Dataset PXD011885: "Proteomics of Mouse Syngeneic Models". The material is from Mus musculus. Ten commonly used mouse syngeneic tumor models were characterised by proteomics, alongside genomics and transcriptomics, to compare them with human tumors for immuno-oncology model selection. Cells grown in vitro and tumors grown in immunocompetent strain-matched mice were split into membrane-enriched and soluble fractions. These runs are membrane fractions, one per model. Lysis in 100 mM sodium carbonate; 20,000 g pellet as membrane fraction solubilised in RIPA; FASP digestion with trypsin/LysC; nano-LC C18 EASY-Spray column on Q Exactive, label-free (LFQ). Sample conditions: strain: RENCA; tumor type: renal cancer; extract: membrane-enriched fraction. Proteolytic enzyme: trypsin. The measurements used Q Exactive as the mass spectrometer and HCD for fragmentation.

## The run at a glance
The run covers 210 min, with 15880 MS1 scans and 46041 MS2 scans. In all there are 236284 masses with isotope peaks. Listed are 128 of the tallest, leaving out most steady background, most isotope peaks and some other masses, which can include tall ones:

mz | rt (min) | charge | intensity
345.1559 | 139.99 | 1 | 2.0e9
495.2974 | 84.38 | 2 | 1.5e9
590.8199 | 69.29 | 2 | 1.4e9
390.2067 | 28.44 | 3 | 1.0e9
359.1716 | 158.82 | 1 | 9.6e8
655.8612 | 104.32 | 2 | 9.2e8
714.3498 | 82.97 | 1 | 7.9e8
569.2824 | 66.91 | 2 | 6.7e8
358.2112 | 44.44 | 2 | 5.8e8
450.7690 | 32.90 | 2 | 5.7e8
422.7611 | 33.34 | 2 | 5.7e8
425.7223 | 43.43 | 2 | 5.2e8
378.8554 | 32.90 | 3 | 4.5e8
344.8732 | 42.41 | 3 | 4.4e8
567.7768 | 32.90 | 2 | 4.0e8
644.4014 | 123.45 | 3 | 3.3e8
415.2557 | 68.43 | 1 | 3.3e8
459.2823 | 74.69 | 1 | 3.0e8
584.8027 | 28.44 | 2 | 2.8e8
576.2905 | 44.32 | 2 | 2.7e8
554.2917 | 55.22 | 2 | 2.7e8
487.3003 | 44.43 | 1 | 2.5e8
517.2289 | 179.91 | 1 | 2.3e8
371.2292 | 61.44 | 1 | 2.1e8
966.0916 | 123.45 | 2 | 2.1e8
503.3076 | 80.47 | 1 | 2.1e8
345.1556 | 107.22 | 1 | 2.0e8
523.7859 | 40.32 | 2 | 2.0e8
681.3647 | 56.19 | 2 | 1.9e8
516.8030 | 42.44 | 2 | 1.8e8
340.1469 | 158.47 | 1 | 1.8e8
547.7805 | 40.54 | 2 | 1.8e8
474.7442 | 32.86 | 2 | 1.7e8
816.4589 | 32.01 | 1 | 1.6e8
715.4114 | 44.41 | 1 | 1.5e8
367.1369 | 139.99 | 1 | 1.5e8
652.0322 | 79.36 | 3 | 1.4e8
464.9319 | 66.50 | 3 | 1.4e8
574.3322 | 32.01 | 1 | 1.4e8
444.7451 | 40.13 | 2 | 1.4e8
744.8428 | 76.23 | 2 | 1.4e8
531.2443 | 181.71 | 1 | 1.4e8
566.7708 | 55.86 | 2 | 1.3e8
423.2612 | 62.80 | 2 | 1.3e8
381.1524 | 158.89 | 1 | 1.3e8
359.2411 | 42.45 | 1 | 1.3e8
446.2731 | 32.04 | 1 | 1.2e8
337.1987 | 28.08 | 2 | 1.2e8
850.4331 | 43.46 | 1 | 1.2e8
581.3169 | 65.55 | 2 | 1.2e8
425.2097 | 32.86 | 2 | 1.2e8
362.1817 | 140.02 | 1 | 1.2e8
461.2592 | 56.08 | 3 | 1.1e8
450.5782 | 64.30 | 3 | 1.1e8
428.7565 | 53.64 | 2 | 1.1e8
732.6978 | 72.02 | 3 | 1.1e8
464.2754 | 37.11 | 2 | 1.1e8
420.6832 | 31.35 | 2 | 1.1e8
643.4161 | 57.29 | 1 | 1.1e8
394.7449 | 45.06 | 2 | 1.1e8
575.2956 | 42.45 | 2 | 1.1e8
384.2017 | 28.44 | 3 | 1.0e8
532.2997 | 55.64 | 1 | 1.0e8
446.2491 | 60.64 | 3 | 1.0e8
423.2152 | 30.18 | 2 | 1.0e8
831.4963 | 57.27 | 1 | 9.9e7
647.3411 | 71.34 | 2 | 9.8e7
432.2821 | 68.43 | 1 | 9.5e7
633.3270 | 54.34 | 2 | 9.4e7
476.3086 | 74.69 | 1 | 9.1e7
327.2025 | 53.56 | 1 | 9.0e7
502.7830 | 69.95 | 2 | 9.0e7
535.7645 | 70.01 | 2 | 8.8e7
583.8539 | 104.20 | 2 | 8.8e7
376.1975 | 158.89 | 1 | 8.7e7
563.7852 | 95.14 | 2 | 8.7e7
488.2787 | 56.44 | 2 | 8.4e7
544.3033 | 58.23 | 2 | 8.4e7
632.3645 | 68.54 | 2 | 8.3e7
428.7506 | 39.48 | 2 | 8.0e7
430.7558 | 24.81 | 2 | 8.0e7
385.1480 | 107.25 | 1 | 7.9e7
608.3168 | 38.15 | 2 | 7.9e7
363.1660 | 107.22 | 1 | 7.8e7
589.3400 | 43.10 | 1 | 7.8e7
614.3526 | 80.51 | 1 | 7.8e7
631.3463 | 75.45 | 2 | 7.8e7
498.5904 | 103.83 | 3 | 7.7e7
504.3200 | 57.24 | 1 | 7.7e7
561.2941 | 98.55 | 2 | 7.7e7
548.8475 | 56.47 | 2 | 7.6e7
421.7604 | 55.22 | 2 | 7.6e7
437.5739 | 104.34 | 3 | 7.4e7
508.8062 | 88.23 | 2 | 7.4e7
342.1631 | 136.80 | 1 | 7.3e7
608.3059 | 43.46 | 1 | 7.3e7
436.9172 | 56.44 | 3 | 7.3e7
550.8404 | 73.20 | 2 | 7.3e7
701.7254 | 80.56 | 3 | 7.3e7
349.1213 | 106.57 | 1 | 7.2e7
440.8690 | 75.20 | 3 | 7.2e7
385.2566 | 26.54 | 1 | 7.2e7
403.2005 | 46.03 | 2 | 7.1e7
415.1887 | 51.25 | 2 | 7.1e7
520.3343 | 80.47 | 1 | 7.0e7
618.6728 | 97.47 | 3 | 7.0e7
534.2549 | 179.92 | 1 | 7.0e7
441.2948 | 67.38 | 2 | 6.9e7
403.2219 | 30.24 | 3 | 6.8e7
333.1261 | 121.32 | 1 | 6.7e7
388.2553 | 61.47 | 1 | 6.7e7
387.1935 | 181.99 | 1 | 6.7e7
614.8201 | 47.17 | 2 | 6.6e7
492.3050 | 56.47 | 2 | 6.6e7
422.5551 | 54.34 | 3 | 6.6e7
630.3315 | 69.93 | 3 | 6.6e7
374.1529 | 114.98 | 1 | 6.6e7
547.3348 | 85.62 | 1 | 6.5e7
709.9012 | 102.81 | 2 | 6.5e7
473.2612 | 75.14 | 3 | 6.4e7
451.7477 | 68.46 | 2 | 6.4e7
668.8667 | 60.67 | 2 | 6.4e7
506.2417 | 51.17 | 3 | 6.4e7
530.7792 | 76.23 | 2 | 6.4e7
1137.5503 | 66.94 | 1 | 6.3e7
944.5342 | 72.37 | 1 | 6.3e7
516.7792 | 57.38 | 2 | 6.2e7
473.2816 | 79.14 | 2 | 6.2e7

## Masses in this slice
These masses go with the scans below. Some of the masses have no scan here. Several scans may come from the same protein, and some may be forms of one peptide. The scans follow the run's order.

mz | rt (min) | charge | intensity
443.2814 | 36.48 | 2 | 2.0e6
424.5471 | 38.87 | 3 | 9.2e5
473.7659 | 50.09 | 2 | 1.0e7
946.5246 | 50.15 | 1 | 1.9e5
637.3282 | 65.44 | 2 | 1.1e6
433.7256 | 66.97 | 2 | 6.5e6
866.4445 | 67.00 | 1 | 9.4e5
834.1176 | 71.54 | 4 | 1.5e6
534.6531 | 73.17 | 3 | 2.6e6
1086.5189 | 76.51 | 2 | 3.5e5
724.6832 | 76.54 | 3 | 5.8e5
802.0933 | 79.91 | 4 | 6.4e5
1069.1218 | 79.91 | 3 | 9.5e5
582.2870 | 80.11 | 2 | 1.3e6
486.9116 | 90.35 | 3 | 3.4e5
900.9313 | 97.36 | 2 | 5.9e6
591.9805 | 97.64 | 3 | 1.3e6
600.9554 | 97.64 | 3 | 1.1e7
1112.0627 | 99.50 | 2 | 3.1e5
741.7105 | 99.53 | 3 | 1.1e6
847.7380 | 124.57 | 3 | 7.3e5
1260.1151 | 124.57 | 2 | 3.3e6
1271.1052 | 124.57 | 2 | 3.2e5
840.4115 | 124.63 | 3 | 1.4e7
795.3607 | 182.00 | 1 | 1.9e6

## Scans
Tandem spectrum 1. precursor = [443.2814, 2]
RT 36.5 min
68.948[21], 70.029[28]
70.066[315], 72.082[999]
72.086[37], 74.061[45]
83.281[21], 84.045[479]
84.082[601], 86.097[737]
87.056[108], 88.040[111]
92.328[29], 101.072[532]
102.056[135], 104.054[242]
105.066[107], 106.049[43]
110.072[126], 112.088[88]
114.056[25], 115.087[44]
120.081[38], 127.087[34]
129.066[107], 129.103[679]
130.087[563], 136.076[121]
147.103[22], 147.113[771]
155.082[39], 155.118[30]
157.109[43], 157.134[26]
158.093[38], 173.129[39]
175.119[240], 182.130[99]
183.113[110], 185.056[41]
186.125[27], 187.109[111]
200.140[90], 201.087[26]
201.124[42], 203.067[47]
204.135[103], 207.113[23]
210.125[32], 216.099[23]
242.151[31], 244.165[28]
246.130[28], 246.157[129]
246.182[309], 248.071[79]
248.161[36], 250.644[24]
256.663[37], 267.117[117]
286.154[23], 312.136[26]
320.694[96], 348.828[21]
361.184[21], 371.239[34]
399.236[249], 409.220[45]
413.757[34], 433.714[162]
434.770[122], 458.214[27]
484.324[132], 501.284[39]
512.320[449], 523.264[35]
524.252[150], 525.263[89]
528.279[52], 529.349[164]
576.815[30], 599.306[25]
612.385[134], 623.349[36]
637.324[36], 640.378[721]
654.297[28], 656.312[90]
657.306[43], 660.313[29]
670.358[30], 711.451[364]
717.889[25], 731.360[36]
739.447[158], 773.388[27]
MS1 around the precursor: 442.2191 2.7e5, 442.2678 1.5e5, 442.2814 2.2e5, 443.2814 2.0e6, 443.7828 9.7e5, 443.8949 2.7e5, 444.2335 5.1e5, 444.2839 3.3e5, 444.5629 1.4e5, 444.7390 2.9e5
Fragment matches:
147.113,y1 +K
246.182,y2 +V
244.165,y4++ +LQ
286.154,b2 +RE
399.236,b3 +I
512.320,b4 +L
256.663,b4++
640.378,b5 +Q
320.694,b5++
739.447,b6 +V
129.103,y1-H2O
130.087,y1-NH3
623.349,b5-NH3
371.239,a3
484.324,a4
612.385,a5
711.451,a6
434.770,p-NH3++
242.151,internal LQ
72.082,imm. V
84.045,imm. E-H2O
84.082,imm. K-NH3
86.097,imm. L/I
101.072,imm. Q
102.056,imm. E
112.088,imm. R-NH3
Candidates, best first:
#1 REILQVK 85%
#2 other 15%
Source protein: Delta(14)-sterol reductase LBR (Lbr, Q3U9G9)

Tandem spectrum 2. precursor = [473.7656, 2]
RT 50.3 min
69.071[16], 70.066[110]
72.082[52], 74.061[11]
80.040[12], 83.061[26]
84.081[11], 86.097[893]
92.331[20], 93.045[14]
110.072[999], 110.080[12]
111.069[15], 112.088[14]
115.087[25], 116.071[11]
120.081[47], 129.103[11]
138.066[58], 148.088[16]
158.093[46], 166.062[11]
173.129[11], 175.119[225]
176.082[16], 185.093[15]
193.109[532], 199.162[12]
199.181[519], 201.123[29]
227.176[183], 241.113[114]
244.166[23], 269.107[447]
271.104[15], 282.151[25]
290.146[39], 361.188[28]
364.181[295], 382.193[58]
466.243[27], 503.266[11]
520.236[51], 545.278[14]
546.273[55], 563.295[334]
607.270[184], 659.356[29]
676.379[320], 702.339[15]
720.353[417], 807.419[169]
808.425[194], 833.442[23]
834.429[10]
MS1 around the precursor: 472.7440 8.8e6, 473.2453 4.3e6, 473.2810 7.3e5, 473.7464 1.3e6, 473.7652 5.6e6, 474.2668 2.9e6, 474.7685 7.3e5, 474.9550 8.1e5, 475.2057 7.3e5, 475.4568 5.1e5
Fragment matches:
175.119,y1 +R
290.146,y2 +D
520.236,y4 +TE
607.270,y5 +S
720.353,y6 +L
833.442,y7 +I
227.176,b2 +II
158.093,y1-NH3
702.339,y6-H2O
199.181,a2
74.061,imm. T
86.097,imm. L/I
112.088,imm. R-NH3
Candidates, best first:
#1 IILSTEDR 99%
Source protein: Delta(14)-sterol reductase LBR (Lbr, Q3U9G9)
Likely also present: HMLPSGFR, charge 2, m/z 472.74; its peaks: b2 269.107, b3 382.193, y4 466.243, y5 563.295, y6 676.379, y7 807.419

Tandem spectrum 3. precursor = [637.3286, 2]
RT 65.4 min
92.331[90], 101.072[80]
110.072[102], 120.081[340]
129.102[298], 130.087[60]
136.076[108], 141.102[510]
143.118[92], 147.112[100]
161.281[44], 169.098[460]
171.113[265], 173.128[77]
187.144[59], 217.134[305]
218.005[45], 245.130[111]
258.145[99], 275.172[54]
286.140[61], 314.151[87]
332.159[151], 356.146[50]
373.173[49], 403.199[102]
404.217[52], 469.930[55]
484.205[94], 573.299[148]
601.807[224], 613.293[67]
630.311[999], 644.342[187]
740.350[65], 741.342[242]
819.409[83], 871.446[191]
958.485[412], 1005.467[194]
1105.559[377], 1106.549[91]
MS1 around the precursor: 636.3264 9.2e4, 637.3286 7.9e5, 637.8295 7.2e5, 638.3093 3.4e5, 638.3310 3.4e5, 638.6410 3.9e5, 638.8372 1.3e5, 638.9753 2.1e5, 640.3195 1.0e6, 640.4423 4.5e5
Fragment matches:
147.112,y1 +K
630.311,y5
871.446,y7 +QL
601.807,y10++ +IM(+15.99)A
332.159,b3 +AIM(+15.99)
403.199,b4 +A
644.342,b6 +QL
129.102,y1-H2O
130.087,y1-NH3
258.145,y2-H2O
314.151,b3-H2O
484.205,internal PQEE
101.072,imm. Q
Candidates, best first:
#1 AIM(+15.99)AQLPQEEK 95%
Source protein: Catenin alpha-2 (Ctnna2, Q61301)

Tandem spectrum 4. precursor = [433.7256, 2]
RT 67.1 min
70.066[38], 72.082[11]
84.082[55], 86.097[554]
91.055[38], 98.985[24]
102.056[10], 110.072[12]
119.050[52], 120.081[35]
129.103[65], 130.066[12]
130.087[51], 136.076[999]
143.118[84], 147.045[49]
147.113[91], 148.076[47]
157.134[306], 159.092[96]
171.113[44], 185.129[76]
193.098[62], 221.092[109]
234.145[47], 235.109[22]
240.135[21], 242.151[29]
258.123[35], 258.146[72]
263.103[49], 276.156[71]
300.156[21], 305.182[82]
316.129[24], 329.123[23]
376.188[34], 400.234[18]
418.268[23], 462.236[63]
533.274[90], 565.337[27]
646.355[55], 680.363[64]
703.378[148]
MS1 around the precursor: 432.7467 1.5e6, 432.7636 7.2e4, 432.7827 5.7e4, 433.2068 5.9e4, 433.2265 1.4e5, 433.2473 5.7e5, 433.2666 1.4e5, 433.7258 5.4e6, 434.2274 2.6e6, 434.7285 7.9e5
Fragment matches:
147.113,y1 +K
276.156,y2 +E
462.236,y3 +W
533.274,y4 +A
646.355,y5 +L
703.378,y6 +G
221.092,b2 +YG
129.103,y1-H2O
130.087,y1-NH3
258.146,y2-H2O
193.098,a2
143.118,internal GL-CO
157.134,internal LA-CO
171.113,internal GL
185.129,internal LA
242.151,internal GLA
258.123,internal AW
316.129,internal WE
84.082,imm. K-NH3
86.097,imm. L/I
102.056,imm. E
136.076,imm. Y
159.092,imm. W
Candidates, best first:
#1 YGLAWEK 99%
Source protein: Delta(14)-sterol reductase LBR (Lbr, Q3U9G9)

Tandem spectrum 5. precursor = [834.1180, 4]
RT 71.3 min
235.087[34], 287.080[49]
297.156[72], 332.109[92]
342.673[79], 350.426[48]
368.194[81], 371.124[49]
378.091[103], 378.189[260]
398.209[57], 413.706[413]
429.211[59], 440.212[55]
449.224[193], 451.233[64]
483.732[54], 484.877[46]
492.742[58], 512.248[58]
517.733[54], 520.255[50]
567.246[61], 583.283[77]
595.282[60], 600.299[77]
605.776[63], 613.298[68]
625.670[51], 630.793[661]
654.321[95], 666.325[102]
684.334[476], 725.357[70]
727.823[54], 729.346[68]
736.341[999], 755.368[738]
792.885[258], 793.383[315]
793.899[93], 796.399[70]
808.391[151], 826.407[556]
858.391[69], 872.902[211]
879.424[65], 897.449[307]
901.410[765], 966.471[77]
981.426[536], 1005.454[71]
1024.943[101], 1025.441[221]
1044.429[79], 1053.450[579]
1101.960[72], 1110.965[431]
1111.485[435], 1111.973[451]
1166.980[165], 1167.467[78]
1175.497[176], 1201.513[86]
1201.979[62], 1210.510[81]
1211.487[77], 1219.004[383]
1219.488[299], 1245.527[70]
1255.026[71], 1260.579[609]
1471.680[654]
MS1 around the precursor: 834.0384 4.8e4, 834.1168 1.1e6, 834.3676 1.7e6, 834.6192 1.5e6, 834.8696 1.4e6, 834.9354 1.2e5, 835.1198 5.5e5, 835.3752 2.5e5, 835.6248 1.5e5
Fragment matches:
600.299,y4
729.346,y5 +E
858.391,y6 +E
1005.454,y7 +F
1260.579,y10 +PGT
630.793,y10++
1471.680,y12 +PN
736.341,y12++
792.885,y13++ +L
872.902,y14++ +C(+57.02)
901.410,y15++ +G
981.426,y16++ +C(+57.02)
1024.943,y17++ +S
1053.450,y18++ +G
1110.965,y19++ +D
1175.497,y20++ +E
1219.004,y21++ +S
398.209,b5
613.298,b8 +ASG
684.334,b9 +A
755.368,b10 +A
826.407,b11 +A
897.449,b12 +A
583.283,y4-NH3
727.823,y12-NH3++
1101.960,y19-H2O++
1166.980,y20-NH3++
1245.527,y22-H2O++
451.233,b6-H2O
595.282,b8-H2O
666.325,b9-H2O
808.391,b11-H2O
879.424,b12-H2O
966.471,b13-H2O
297.156,internal PGAA
332.109,internal SED
368.194,internal PGAAA
378.091,internal C(+57.02)GC(+57.02)
793.383,y13++ isotope
1025.441,y17++ isotope
Candidates, best first:
#1 TPGAAASGAAAASEDGSC(+57.02)GC(+57.02)LPNPGTFEEC(+57.02)HRK 95%
Source protein: Mitochondrial import receptor subunit TOM40 homolog (Tomm40, Q9QYA2)

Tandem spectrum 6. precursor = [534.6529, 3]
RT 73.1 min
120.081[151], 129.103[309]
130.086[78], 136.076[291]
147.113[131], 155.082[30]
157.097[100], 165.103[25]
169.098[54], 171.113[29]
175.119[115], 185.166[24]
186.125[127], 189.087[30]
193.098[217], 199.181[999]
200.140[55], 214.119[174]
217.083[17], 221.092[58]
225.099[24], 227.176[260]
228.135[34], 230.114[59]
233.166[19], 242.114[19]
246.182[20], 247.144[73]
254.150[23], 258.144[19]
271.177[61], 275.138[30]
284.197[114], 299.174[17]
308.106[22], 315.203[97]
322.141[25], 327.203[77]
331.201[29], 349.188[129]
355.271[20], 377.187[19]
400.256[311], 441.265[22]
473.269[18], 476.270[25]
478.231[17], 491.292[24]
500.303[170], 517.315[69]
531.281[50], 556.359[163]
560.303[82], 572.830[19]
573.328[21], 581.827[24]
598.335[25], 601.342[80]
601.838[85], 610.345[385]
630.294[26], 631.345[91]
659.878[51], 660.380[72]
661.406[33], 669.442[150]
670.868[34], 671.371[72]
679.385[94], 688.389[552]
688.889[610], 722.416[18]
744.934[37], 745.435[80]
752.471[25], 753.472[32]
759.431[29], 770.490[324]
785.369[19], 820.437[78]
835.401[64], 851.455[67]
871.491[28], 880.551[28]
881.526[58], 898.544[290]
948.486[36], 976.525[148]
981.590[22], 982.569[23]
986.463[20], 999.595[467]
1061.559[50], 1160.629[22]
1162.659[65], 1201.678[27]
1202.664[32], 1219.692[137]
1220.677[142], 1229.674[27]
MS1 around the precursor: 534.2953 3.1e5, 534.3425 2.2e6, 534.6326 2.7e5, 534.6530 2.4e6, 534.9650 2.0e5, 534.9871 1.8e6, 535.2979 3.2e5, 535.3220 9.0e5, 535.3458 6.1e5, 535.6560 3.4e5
Fragment matches:
147.113,y1 +K
246.182,y2 +V
400.256,y4 +PG
556.359,y5 +R
669.442,y6 +L
770.490,y7 +T
898.544,y8 +Q
999.595,y9 +T
500.303,y9++
1162.659,y10 +Y
1219.692,y11 +G
610.345,y11++
659.878,y12++ +V
688.389,y13++ +G
744.934,y14++ +I
227.176,b2 +LI
284.197,b3 +G
129.103,y1-H2O
130.086,y1-NH3
881.526,y8-NH3
441.265,y8-NH3++
981.590,y9-H2O
982.569,y9-NH3
491.292,y9-H2O++
572.830,y10-H2O++
1201.678,y11-H2O
1202.664,y11-NH3
601.342,y11-H2O++
679.385,y13-H2O++
199.181,a2
155.082,internal PG
157.097,internal GV
171.113,internal IG
193.098,internal GY-CO
214.119,internal GVG
221.092,internal GY
230.114,internal TQ
254.150,internal PGV
322.141,internal GYT
327.203,internal IGVG
136.076,imm. Y
573.328,y10-H2O++ isotope
660.380,y12++ isotope
688.889,y13++ isotope
Candidates, best first:
#1 LIGVGYTQTLRPGVK 99%
Source protein: Non-selective voltage-gated ion channel VDAC2 (Vdac2, Q60930)

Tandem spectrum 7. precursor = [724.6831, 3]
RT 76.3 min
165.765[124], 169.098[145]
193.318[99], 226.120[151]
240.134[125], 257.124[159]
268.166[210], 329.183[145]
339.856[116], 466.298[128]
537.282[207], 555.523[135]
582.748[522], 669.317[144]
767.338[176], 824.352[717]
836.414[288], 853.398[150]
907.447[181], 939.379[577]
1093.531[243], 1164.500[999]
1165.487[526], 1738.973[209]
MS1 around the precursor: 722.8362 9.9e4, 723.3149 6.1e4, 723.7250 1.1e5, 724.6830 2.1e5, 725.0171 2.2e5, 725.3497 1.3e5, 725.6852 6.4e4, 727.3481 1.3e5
Fragment matches:
537.282,y4
767.338,y6 +DD
824.352,y7 +G
939.379,y8 +D
1164.500,y10 +PQ
582.748,y10++
329.183,b4
240.134,b3-H2O
169.098,internal AP
226.120,internal PQ
268.166,internal APV
Candidates, best first:
#1 VTGAPVPAVSEPQDGDDFQSR 90%
Source protein: Small ribosomal subunit protein uS2m (Mrps2, Q924T2)

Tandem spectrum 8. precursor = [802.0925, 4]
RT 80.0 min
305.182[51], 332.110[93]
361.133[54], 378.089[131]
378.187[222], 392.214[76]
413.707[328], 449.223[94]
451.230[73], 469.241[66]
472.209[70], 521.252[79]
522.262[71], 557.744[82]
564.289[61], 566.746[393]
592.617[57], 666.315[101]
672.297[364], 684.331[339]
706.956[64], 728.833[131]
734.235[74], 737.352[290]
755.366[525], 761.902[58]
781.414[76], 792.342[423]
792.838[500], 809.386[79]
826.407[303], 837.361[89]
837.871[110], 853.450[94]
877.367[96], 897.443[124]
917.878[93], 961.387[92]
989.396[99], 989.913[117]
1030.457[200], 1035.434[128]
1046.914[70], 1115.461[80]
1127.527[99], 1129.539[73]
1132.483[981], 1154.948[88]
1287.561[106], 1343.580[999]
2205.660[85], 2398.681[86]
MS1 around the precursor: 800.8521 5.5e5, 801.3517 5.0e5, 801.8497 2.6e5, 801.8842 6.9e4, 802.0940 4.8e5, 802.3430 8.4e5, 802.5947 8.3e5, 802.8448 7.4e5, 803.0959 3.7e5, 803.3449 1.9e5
Relative to scan 5, this peptide measures about 128.10 Da lighter. Recurring here: that scan's b9, b10, b11 and b12. Shifted by that mass, divided by the ion's charge: that scan's y4 to 472.209 (y3 here), y7 to 877.367 (y6 here), y10 to 1132.483 (y9 here), y10++ to 566.746 (y9++ here), y12 to 1343.580 (y11 here).
Fragment matches:
472.209,y3 +C(+57.02)HR
877.367,y6 +FEE
1035.434,y8 +GT
1132.483,y9 +P
566.746,y9++
1343.580,y11 +PN
672.297,y11++
728.833,y12++ +L
837.361,y14++ +GC(+57.02)
989.396,y17++ +GSC(+57.02)
1046.914,y18++ +D
1154.948,y20++ +SE
469.241,b6
684.331,b9 +SGA
755.366,b10 +A
826.407,b11 +A
897.443,b12 +A
961.387,y7-NH3
1115.461,y9-NH3
557.744,y9-H2O++
451.230,b6-H2O
666.315,b9-H2O
737.352,b10-H2O
332.110,internal SED
378.089,internal C(+57.02)GC(+57.02)
Candidates, best first:
#1 TPGAAASGAAAASEDGSC(+57.02)GC(+57.02)LPNPGTFEEC(+57.02)HR 85%
#2 other 15%
Source protein: Mitochondrial import receptor subunit TOM40 homolog (Tomm40, Q9QYA2)

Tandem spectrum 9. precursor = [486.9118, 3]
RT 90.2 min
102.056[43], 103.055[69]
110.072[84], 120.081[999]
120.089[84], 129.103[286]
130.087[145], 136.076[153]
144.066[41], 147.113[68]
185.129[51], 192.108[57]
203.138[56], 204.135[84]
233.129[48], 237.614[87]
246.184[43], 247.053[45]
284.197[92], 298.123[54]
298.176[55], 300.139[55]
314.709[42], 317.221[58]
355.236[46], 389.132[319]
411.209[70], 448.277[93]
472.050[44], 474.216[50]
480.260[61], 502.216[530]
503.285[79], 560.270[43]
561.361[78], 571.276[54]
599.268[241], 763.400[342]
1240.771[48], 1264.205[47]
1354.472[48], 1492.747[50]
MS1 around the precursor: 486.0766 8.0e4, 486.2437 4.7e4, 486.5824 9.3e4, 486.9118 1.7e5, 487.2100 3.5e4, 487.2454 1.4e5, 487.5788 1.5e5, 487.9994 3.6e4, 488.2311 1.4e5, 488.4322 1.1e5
Fragment matches:
147.113,y1 +K
204.135,y2 +G
317.221,y3 +L
503.285,y5 +AD
763.400,y7 +PY
389.132,b3 +PMC(+57.02)
502.216,b4 +I
599.268,b5 +P
129.103,y1-H2O
130.087,y1-NH3
571.276,a5
560.270,internal PYADL
136.076,imm. Y
Candidates, best first:
#1 PMC(+57.02)IPPPYADLGK 99%
Source protein: Non-selective voltage-gated ion channel VDAC2 (Vdac2, Q60930)

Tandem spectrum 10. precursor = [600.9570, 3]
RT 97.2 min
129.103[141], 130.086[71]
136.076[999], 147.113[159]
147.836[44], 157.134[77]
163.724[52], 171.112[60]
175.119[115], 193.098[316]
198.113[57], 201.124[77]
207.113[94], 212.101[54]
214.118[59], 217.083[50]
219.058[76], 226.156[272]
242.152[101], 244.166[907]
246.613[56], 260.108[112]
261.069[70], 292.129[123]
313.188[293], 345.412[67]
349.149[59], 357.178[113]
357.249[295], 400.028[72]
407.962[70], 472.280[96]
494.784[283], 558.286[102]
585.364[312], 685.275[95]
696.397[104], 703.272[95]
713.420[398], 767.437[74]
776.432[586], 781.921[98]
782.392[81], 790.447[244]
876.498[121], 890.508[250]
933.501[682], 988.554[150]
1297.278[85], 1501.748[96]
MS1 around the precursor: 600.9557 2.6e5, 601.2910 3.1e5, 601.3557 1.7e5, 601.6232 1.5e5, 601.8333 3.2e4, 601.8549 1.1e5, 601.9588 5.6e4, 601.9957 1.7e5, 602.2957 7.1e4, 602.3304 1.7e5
Fragment matches:
147.113,y1 +K
244.166,y2 +P
357.249,y3 +L
472.280,y4 +D
585.364,y5 +L
713.420,y6 +Q
876.498,y7 +Y
933.501,y8 +G
260.108,b2 +MQ
129.103,y1-H2O
130.086,y1-NH3
226.156,y2-H2O
696.397,y6-NH3
703.272,b7-H2O
217.083,internal DT
242.152,internal QL
292.129,internal YQ
349.149,internal GYQ
357.178,internal QLD
136.076,imm. Y
Candidates, best first:
#1 MQDTSASFGYQLDLPK 99%
Source protein: Mitochondrial import receptor subunit TOM40 homolog (Tomm40, Q9QYA2)

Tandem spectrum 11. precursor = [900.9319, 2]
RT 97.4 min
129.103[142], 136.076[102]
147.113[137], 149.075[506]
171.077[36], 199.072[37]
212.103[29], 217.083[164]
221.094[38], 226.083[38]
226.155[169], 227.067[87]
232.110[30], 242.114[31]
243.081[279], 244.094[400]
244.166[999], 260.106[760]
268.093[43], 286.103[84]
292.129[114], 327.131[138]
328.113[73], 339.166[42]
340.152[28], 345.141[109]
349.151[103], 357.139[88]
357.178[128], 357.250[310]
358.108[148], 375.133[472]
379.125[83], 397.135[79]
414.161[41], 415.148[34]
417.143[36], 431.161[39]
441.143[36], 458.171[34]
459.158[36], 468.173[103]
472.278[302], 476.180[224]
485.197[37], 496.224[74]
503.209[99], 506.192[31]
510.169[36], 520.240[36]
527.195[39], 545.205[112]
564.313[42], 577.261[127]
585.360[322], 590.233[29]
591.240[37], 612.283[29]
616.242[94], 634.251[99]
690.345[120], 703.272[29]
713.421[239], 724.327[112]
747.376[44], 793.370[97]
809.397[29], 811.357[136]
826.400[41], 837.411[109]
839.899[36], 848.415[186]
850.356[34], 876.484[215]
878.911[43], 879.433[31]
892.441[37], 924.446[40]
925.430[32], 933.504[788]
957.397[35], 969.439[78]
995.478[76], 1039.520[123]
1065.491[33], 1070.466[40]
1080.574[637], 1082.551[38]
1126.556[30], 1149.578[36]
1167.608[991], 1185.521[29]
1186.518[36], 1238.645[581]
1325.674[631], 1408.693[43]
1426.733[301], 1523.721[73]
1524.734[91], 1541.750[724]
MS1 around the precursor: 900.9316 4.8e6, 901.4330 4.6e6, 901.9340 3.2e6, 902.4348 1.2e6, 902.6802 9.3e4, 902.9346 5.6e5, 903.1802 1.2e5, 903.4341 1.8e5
Same neutral mass as scan 10, in a different charge state and at about the same time. The peaks in common include that scan's y1, y2, y3, y4, y5, y6, y7 and y8.
Fragment matches:
147.113,y1 +K
244.166,y2 +P
357.250,y3 +L
472.278,y4 +D
585.360,y5 +L
713.421,y6 +Q
876.484,y7 +Y
933.504,y8 +G
1080.574,y9 +F
1167.608,y10 +S
1238.645,y11 +A
1325.674,y12 +S
1426.733,y13 +T
1541.750,y14 +D
260.106,b2 +MQ
375.133,b3 +D
476.180,b4 +T
634.251,b6 +SA
129.103,y1-H2O
226.155,y2-H2O
1524.734,y14-NH3
826.400,y15-H2O++
243.081,b2-NH3
358.108,b3-NH3
458.171,b4-H2O
459.158,b4-NH3
545.205,b5-H2O
616.242,b6-H2O
703.272,b7-H2O
232.110,a2
199.072,internal DT-H2O
217.083,internal DT
221.094,internal GY
244.094,internal QD
292.129,internal YQ
327.131,internal QDT-H2O
345.141,internal QDT
349.151,internal GYQ
357.178,internal QLD
520.240,internal YQLD
136.076,imm. Y
Candidates, best first:
#1 MQDTSASFGYQLDLPK 99%
Source protein: Mitochondrial import receptor subunit TOM40 homolog (Tomm40, Q9QYA2)

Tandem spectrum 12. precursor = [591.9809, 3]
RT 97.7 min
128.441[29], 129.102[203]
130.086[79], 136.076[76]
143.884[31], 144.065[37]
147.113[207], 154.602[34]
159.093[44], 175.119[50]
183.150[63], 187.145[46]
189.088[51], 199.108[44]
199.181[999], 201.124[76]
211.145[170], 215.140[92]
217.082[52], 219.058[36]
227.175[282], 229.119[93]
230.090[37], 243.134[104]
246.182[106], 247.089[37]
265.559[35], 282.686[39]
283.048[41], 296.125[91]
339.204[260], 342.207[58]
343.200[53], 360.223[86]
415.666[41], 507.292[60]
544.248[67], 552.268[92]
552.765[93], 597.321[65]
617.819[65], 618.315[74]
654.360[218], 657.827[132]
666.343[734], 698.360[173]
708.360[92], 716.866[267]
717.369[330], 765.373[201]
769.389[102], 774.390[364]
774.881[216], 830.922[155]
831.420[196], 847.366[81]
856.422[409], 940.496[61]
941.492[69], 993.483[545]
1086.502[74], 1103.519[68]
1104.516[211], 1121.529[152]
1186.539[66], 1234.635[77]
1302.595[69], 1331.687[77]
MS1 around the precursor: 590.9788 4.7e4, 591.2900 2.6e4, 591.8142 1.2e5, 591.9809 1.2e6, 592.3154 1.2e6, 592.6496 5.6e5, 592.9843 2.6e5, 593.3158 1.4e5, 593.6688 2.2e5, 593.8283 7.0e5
Fragment matches:
147.113,y1 +K
246.182,y2 +V
360.223,y3 +N
507.292,y4 +F
654.360,y5 +F
769.389,y6 +D
856.422,y7 +S
993.483,y8 +H
1121.529,y9 +Q
1234.635,y10 +L
617.819,y10++
1331.687,y11 +P
666.343,y11++
716.866,y12++ +T
774.390,y13++ +D
830.922,y14++ +L
227.175,b2 +IL
342.207,b3 +D
129.102,y1-H2O
130.086,y1-NH3
343.200,y3-NH3
1104.516,y9-NH3
552.765,y9-NH3++
657.827,y11-NH3++
708.360,y12-NH3++
765.373,y13-H2O++
1103.519,b10-NH3
552.268,b10-NH3++
199.181,a2
183.150,internal PL-CO
189.088,internal DT-CO
199.108,internal TP
201.124,internal LD-CO
211.145,internal PL
217.082,internal DT
229.119,internal LD
339.204,internal PLQ
618.315,y10++ isotope
717.369,y12++ isotope
831.420,y14++ isotope
Candidates, best first:
#1 ILDTPLQHSDFFNVK 99%
Source protein: Small ribosomal subunit protein uS2m (Mrps2, Q924T2)

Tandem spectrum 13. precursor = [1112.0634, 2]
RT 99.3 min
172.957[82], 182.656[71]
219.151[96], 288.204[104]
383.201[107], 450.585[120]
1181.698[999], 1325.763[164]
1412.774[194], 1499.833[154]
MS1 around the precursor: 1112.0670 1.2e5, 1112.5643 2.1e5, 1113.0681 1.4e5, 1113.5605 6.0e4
Fragment matches:
288.204,y2 +LR
1181.698,y11
1325.763,y13 +GS
1412.774,y14 +S
1499.833,y15 +S
219.151,a2
Candidates, best first:
#1 VFESTC(+57.02)SSGSPGSNQALLLLR 90%
Source protein: Leucine-rich PPR motif-containing protein, mitochondrial (Lrpprc, Q6PB66)

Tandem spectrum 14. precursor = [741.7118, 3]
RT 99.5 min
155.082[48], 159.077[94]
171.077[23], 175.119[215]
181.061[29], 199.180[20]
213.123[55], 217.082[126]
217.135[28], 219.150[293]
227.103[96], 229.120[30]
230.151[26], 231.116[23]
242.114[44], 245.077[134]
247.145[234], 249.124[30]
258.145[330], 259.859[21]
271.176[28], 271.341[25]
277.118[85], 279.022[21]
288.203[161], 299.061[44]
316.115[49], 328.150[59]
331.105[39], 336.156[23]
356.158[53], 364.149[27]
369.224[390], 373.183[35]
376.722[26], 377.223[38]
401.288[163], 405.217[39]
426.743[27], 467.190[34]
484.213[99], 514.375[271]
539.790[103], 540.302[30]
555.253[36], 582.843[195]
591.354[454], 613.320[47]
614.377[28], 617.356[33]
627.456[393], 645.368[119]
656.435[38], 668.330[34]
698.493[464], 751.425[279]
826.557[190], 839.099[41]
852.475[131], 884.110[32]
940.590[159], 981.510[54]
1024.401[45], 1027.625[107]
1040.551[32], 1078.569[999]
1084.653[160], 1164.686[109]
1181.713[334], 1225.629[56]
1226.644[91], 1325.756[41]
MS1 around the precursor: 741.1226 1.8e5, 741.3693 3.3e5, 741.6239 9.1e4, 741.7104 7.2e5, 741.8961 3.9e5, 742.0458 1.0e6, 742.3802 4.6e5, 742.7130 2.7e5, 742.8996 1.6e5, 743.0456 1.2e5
The same neutral mass as scan 13, in a different charge state and at about the same time. Shared peaks include scan 13's y2, y11 and y13.
Fragment matches:
175.119,y1 +R
288.203,y2 +L
401.288,y3 +L
514.375,y4 +L
627.456,y5 +L
698.493,y6 +A
826.557,y7 +Q
940.590,y8 +N
1027.625,y9 +S
1084.653,y10 +G
1181.713,y11 +P
591.354,y11++
1325.756,y13 +GS
247.145,b2 +VF
271.176,y2-NH3
1164.686,y11-NH3
582.843,y11-NH3++
1024.401,b10-H2O
219.150,a2
155.082,internal PG
217.082,internal ES
242.114,internal GSP
249.124,internal FE-CO
277.118,internal FE
356.158,internal PGSN
364.149,internal FES
484.213,internal PGSNQ
555.253,internal PGSNQA
Candidates, best first:
#1 VFESTC(+57.02)SSGSPGSNQALLLLR 99%
Source protein: Leucine-rich PPR motif-containing protein, mitochondrial (Lrpprc, Q6PB66)
Likely also present: TGVFPETPWVPPR, charge 2, m/z 741.89; its peaks: b2 159.077, b3 258.145, y3 369.224, b4 405.217, y6 751.425, y7 852.475, y9 1078.569

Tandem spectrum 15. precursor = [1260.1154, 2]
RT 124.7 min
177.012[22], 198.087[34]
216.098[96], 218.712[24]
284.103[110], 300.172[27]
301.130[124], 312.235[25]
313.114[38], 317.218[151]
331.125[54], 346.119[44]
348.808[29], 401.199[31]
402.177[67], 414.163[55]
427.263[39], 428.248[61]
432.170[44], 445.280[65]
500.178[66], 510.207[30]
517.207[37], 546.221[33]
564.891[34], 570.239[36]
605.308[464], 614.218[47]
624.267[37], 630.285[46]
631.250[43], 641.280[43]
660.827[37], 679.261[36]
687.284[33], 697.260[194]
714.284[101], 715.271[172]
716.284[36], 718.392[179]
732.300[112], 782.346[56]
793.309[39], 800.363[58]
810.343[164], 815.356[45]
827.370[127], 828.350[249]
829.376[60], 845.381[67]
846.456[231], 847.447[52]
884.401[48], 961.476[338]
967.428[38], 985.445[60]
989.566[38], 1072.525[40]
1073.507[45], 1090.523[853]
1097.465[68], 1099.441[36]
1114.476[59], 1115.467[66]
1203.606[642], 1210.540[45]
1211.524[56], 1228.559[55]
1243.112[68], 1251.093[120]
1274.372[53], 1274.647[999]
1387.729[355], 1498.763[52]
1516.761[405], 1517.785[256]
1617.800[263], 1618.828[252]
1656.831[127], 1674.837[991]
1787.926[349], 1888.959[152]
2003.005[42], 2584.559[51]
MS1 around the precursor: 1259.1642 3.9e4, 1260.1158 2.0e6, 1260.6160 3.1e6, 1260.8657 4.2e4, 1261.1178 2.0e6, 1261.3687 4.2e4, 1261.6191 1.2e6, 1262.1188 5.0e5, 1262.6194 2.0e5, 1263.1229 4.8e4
Fragment matches:
317.218,y3 +GLK
445.280,y4 +Q
605.308,y5 +C(+57.02)
718.392,y6 +I
846.456,y7 +Q
961.476,y8 +D
1090.523,y9 +E
1203.606,y10 +I
1274.647,y11 +A
1387.729,y12 +I
1516.761,y13 +E
1617.800,y14 +T
1674.837,y15 +G
1787.926,y16 +L
1888.959,y17 +T
2003.005,y18 +N
301.130,b2 +WN
402.177,b3 +T
517.207,b4 +D
631.250,b5 +N
732.300,b6 +T
845.381,b7 +L
428.248,y4-NH3
1072.525,y9-H2O
1073.507,y9-NH3
1498.763,y13-H2O
1656.831,y15-H2O
284.103,b2-NH3
500.178,b4-NH3
614.218,b5-NH3
714.284,b6-H2O
715.271,b6-NH3
827.370,b7-H2O
828.350,b7-NH3
884.401,b8-H2O
985.445,b9-H2O
1114.476,b10-H2O
1115.467,b10-NH3
1228.559,b11-NH3
1251.093,p-H2O++
198.087,internal NT-H2O
216.098,internal NT
313.114,internal NTD-H2O
331.125,internal NTD
346.119,internal C(+57.02)QG
432.170,internal TDNT
Candidates, best first:
#1 WNTDNTLGTEIAIEDQIC(+57.02)QGLK 99%
Source protein: Non-selective voltage-gated ion channel VDAC2 (Vdac2, Q60930)

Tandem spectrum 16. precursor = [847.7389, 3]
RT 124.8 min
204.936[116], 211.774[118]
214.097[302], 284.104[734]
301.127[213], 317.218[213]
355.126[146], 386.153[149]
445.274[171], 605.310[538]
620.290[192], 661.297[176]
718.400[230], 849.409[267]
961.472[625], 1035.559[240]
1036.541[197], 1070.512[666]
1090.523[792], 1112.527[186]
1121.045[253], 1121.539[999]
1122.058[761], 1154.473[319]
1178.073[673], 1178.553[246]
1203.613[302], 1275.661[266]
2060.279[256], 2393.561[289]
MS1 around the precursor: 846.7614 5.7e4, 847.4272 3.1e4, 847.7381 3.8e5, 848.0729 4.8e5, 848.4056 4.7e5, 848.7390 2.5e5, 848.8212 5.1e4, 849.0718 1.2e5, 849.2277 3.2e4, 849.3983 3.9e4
Compared with scan 15, this peptide measures about 21.98 Da heavier. The peaks in common include scan 15's b2, y3, y4, y5, y6, y8, y9 and y10.
Fragment matches:
317.218,y3 +GLK
445.274,y4 +Q
605.310,y5 +C(+57.02)
718.400,y6 +I
961.472,y8 +DQ
1090.523,y9 +E
1203.613,y10 +I
1070.512,y19++
1121.045,y20++ +T
1178.073,y21++ +N
301.127,b2 +WN
1154.473,b10
1112.527,y20-NH3++
284.104,b2-NH3
Candidates, best first:
#1 WNTDNTLGTEIAIEDQIC(+57.02)QGLK plus a sodium ion in place of a proton (+21.982 Da), site not determined 90%
Source protein: Non-selective voltage-gated ion channel VDAC2 (Vdac2, Q60930)

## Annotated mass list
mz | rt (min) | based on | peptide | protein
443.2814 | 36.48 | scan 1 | REILQVK | Lbr
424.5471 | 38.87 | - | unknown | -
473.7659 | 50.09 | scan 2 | IILSTEDR | Lbr
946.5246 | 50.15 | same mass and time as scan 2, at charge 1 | IILSTEDR | Lbr
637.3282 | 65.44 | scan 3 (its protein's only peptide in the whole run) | AIM(+15.99)AQLPQEEK | Ctnna2 (rests on one peptide)
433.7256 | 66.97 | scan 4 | YGLAWEK | Lbr
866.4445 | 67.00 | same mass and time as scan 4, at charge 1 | YGLAWEK | Lbr
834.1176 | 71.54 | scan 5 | TPGAAASGAAAASEDGSC(+57.02)GC(+57.02)LPNPGTFEEC(+57.02)HRK | Tomm40
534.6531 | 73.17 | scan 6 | LIGVGYTQTLRPGVK | Vdac2
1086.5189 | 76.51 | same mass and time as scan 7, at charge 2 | VTGAPVPAVSEPQDGDDFQSR | Mrps2
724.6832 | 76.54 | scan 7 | VTGAPVPAVSEPQDGDDFQSR | Mrps2
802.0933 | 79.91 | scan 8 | TPGAAASGAAAASEDGSC(+57.02)GC(+57.02)LPNPGTFEEC(+57.02)HR | Tomm40
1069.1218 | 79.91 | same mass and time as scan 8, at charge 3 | TPGAAASGAAAASEDGSC(+57.02)GC(+57.02)LPNPGTFEEC(+57.02)HR | Tomm40
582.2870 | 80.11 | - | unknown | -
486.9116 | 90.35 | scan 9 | PMC(+57.02)IPPPYADLGK | Vdac2
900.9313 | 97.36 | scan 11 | MQDTSASFGYQLDLPK | Tomm40
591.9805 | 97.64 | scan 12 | ILDTPLQHSDFFNVK | Mrps2
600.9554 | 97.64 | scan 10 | MQDTSASFGYQLDLPK | Tomm40
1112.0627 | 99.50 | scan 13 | VFESTC(+57.02)SSGSPGSNQALLLLR | Lrpprc
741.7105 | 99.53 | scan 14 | VFESTC(+57.02)SSGSPGSNQALLLLR | Lrpprc
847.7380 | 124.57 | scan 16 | WNTDNTLGTEIAIEDQIC(+57.02)QGLK with a sodium ion in place of a proton (+21.982 Da) (unlocalised) | Vdac2
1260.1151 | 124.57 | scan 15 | WNTDNTLGTEIAIEDQIC(+57.02)QGLK | Vdac2
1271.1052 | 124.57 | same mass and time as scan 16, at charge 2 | WNTDNTLGTEIAIEDQIC(+57.02)QGLK, carrying a sodium ion in place of a proton (+21.982 Da) at an undetermined site | Vdac2
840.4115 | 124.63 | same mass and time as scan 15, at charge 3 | WNTDNTLGTEIAIEDQIC(+57.02)QGLK | Vdac2
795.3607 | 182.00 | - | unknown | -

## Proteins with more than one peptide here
- Scans 1, 2 and 4: 3 peptides of Delta(14)-sterol reductase LBR (Lbr, Q3U9G9). These scans cover residues 120-126, 163-170 and 606-612 of its 626 residues.
- Scans 5, 8, 10 and 11: 3 peptides of Mitochondrial import receptor subunit TOM40 homolog (Tomm40, Q9QYA2). These scans cover residues 57-89 and 294-309 of its 361 residues.
- Scans 6, 9, 15 and 16: 3 peptides of Non-selective voltage-gated ion channel VDAC2 (Vdac2, Q60930). These scans cover residues 12-24, 87-108 and 254-268 of its 295 residues.
- Scans 7 and 12: 2 peptides of Small ribosomal subunit protein uS2m (Mrps2, Q924T2). These scans cover residues 38-73 of its 291 residues.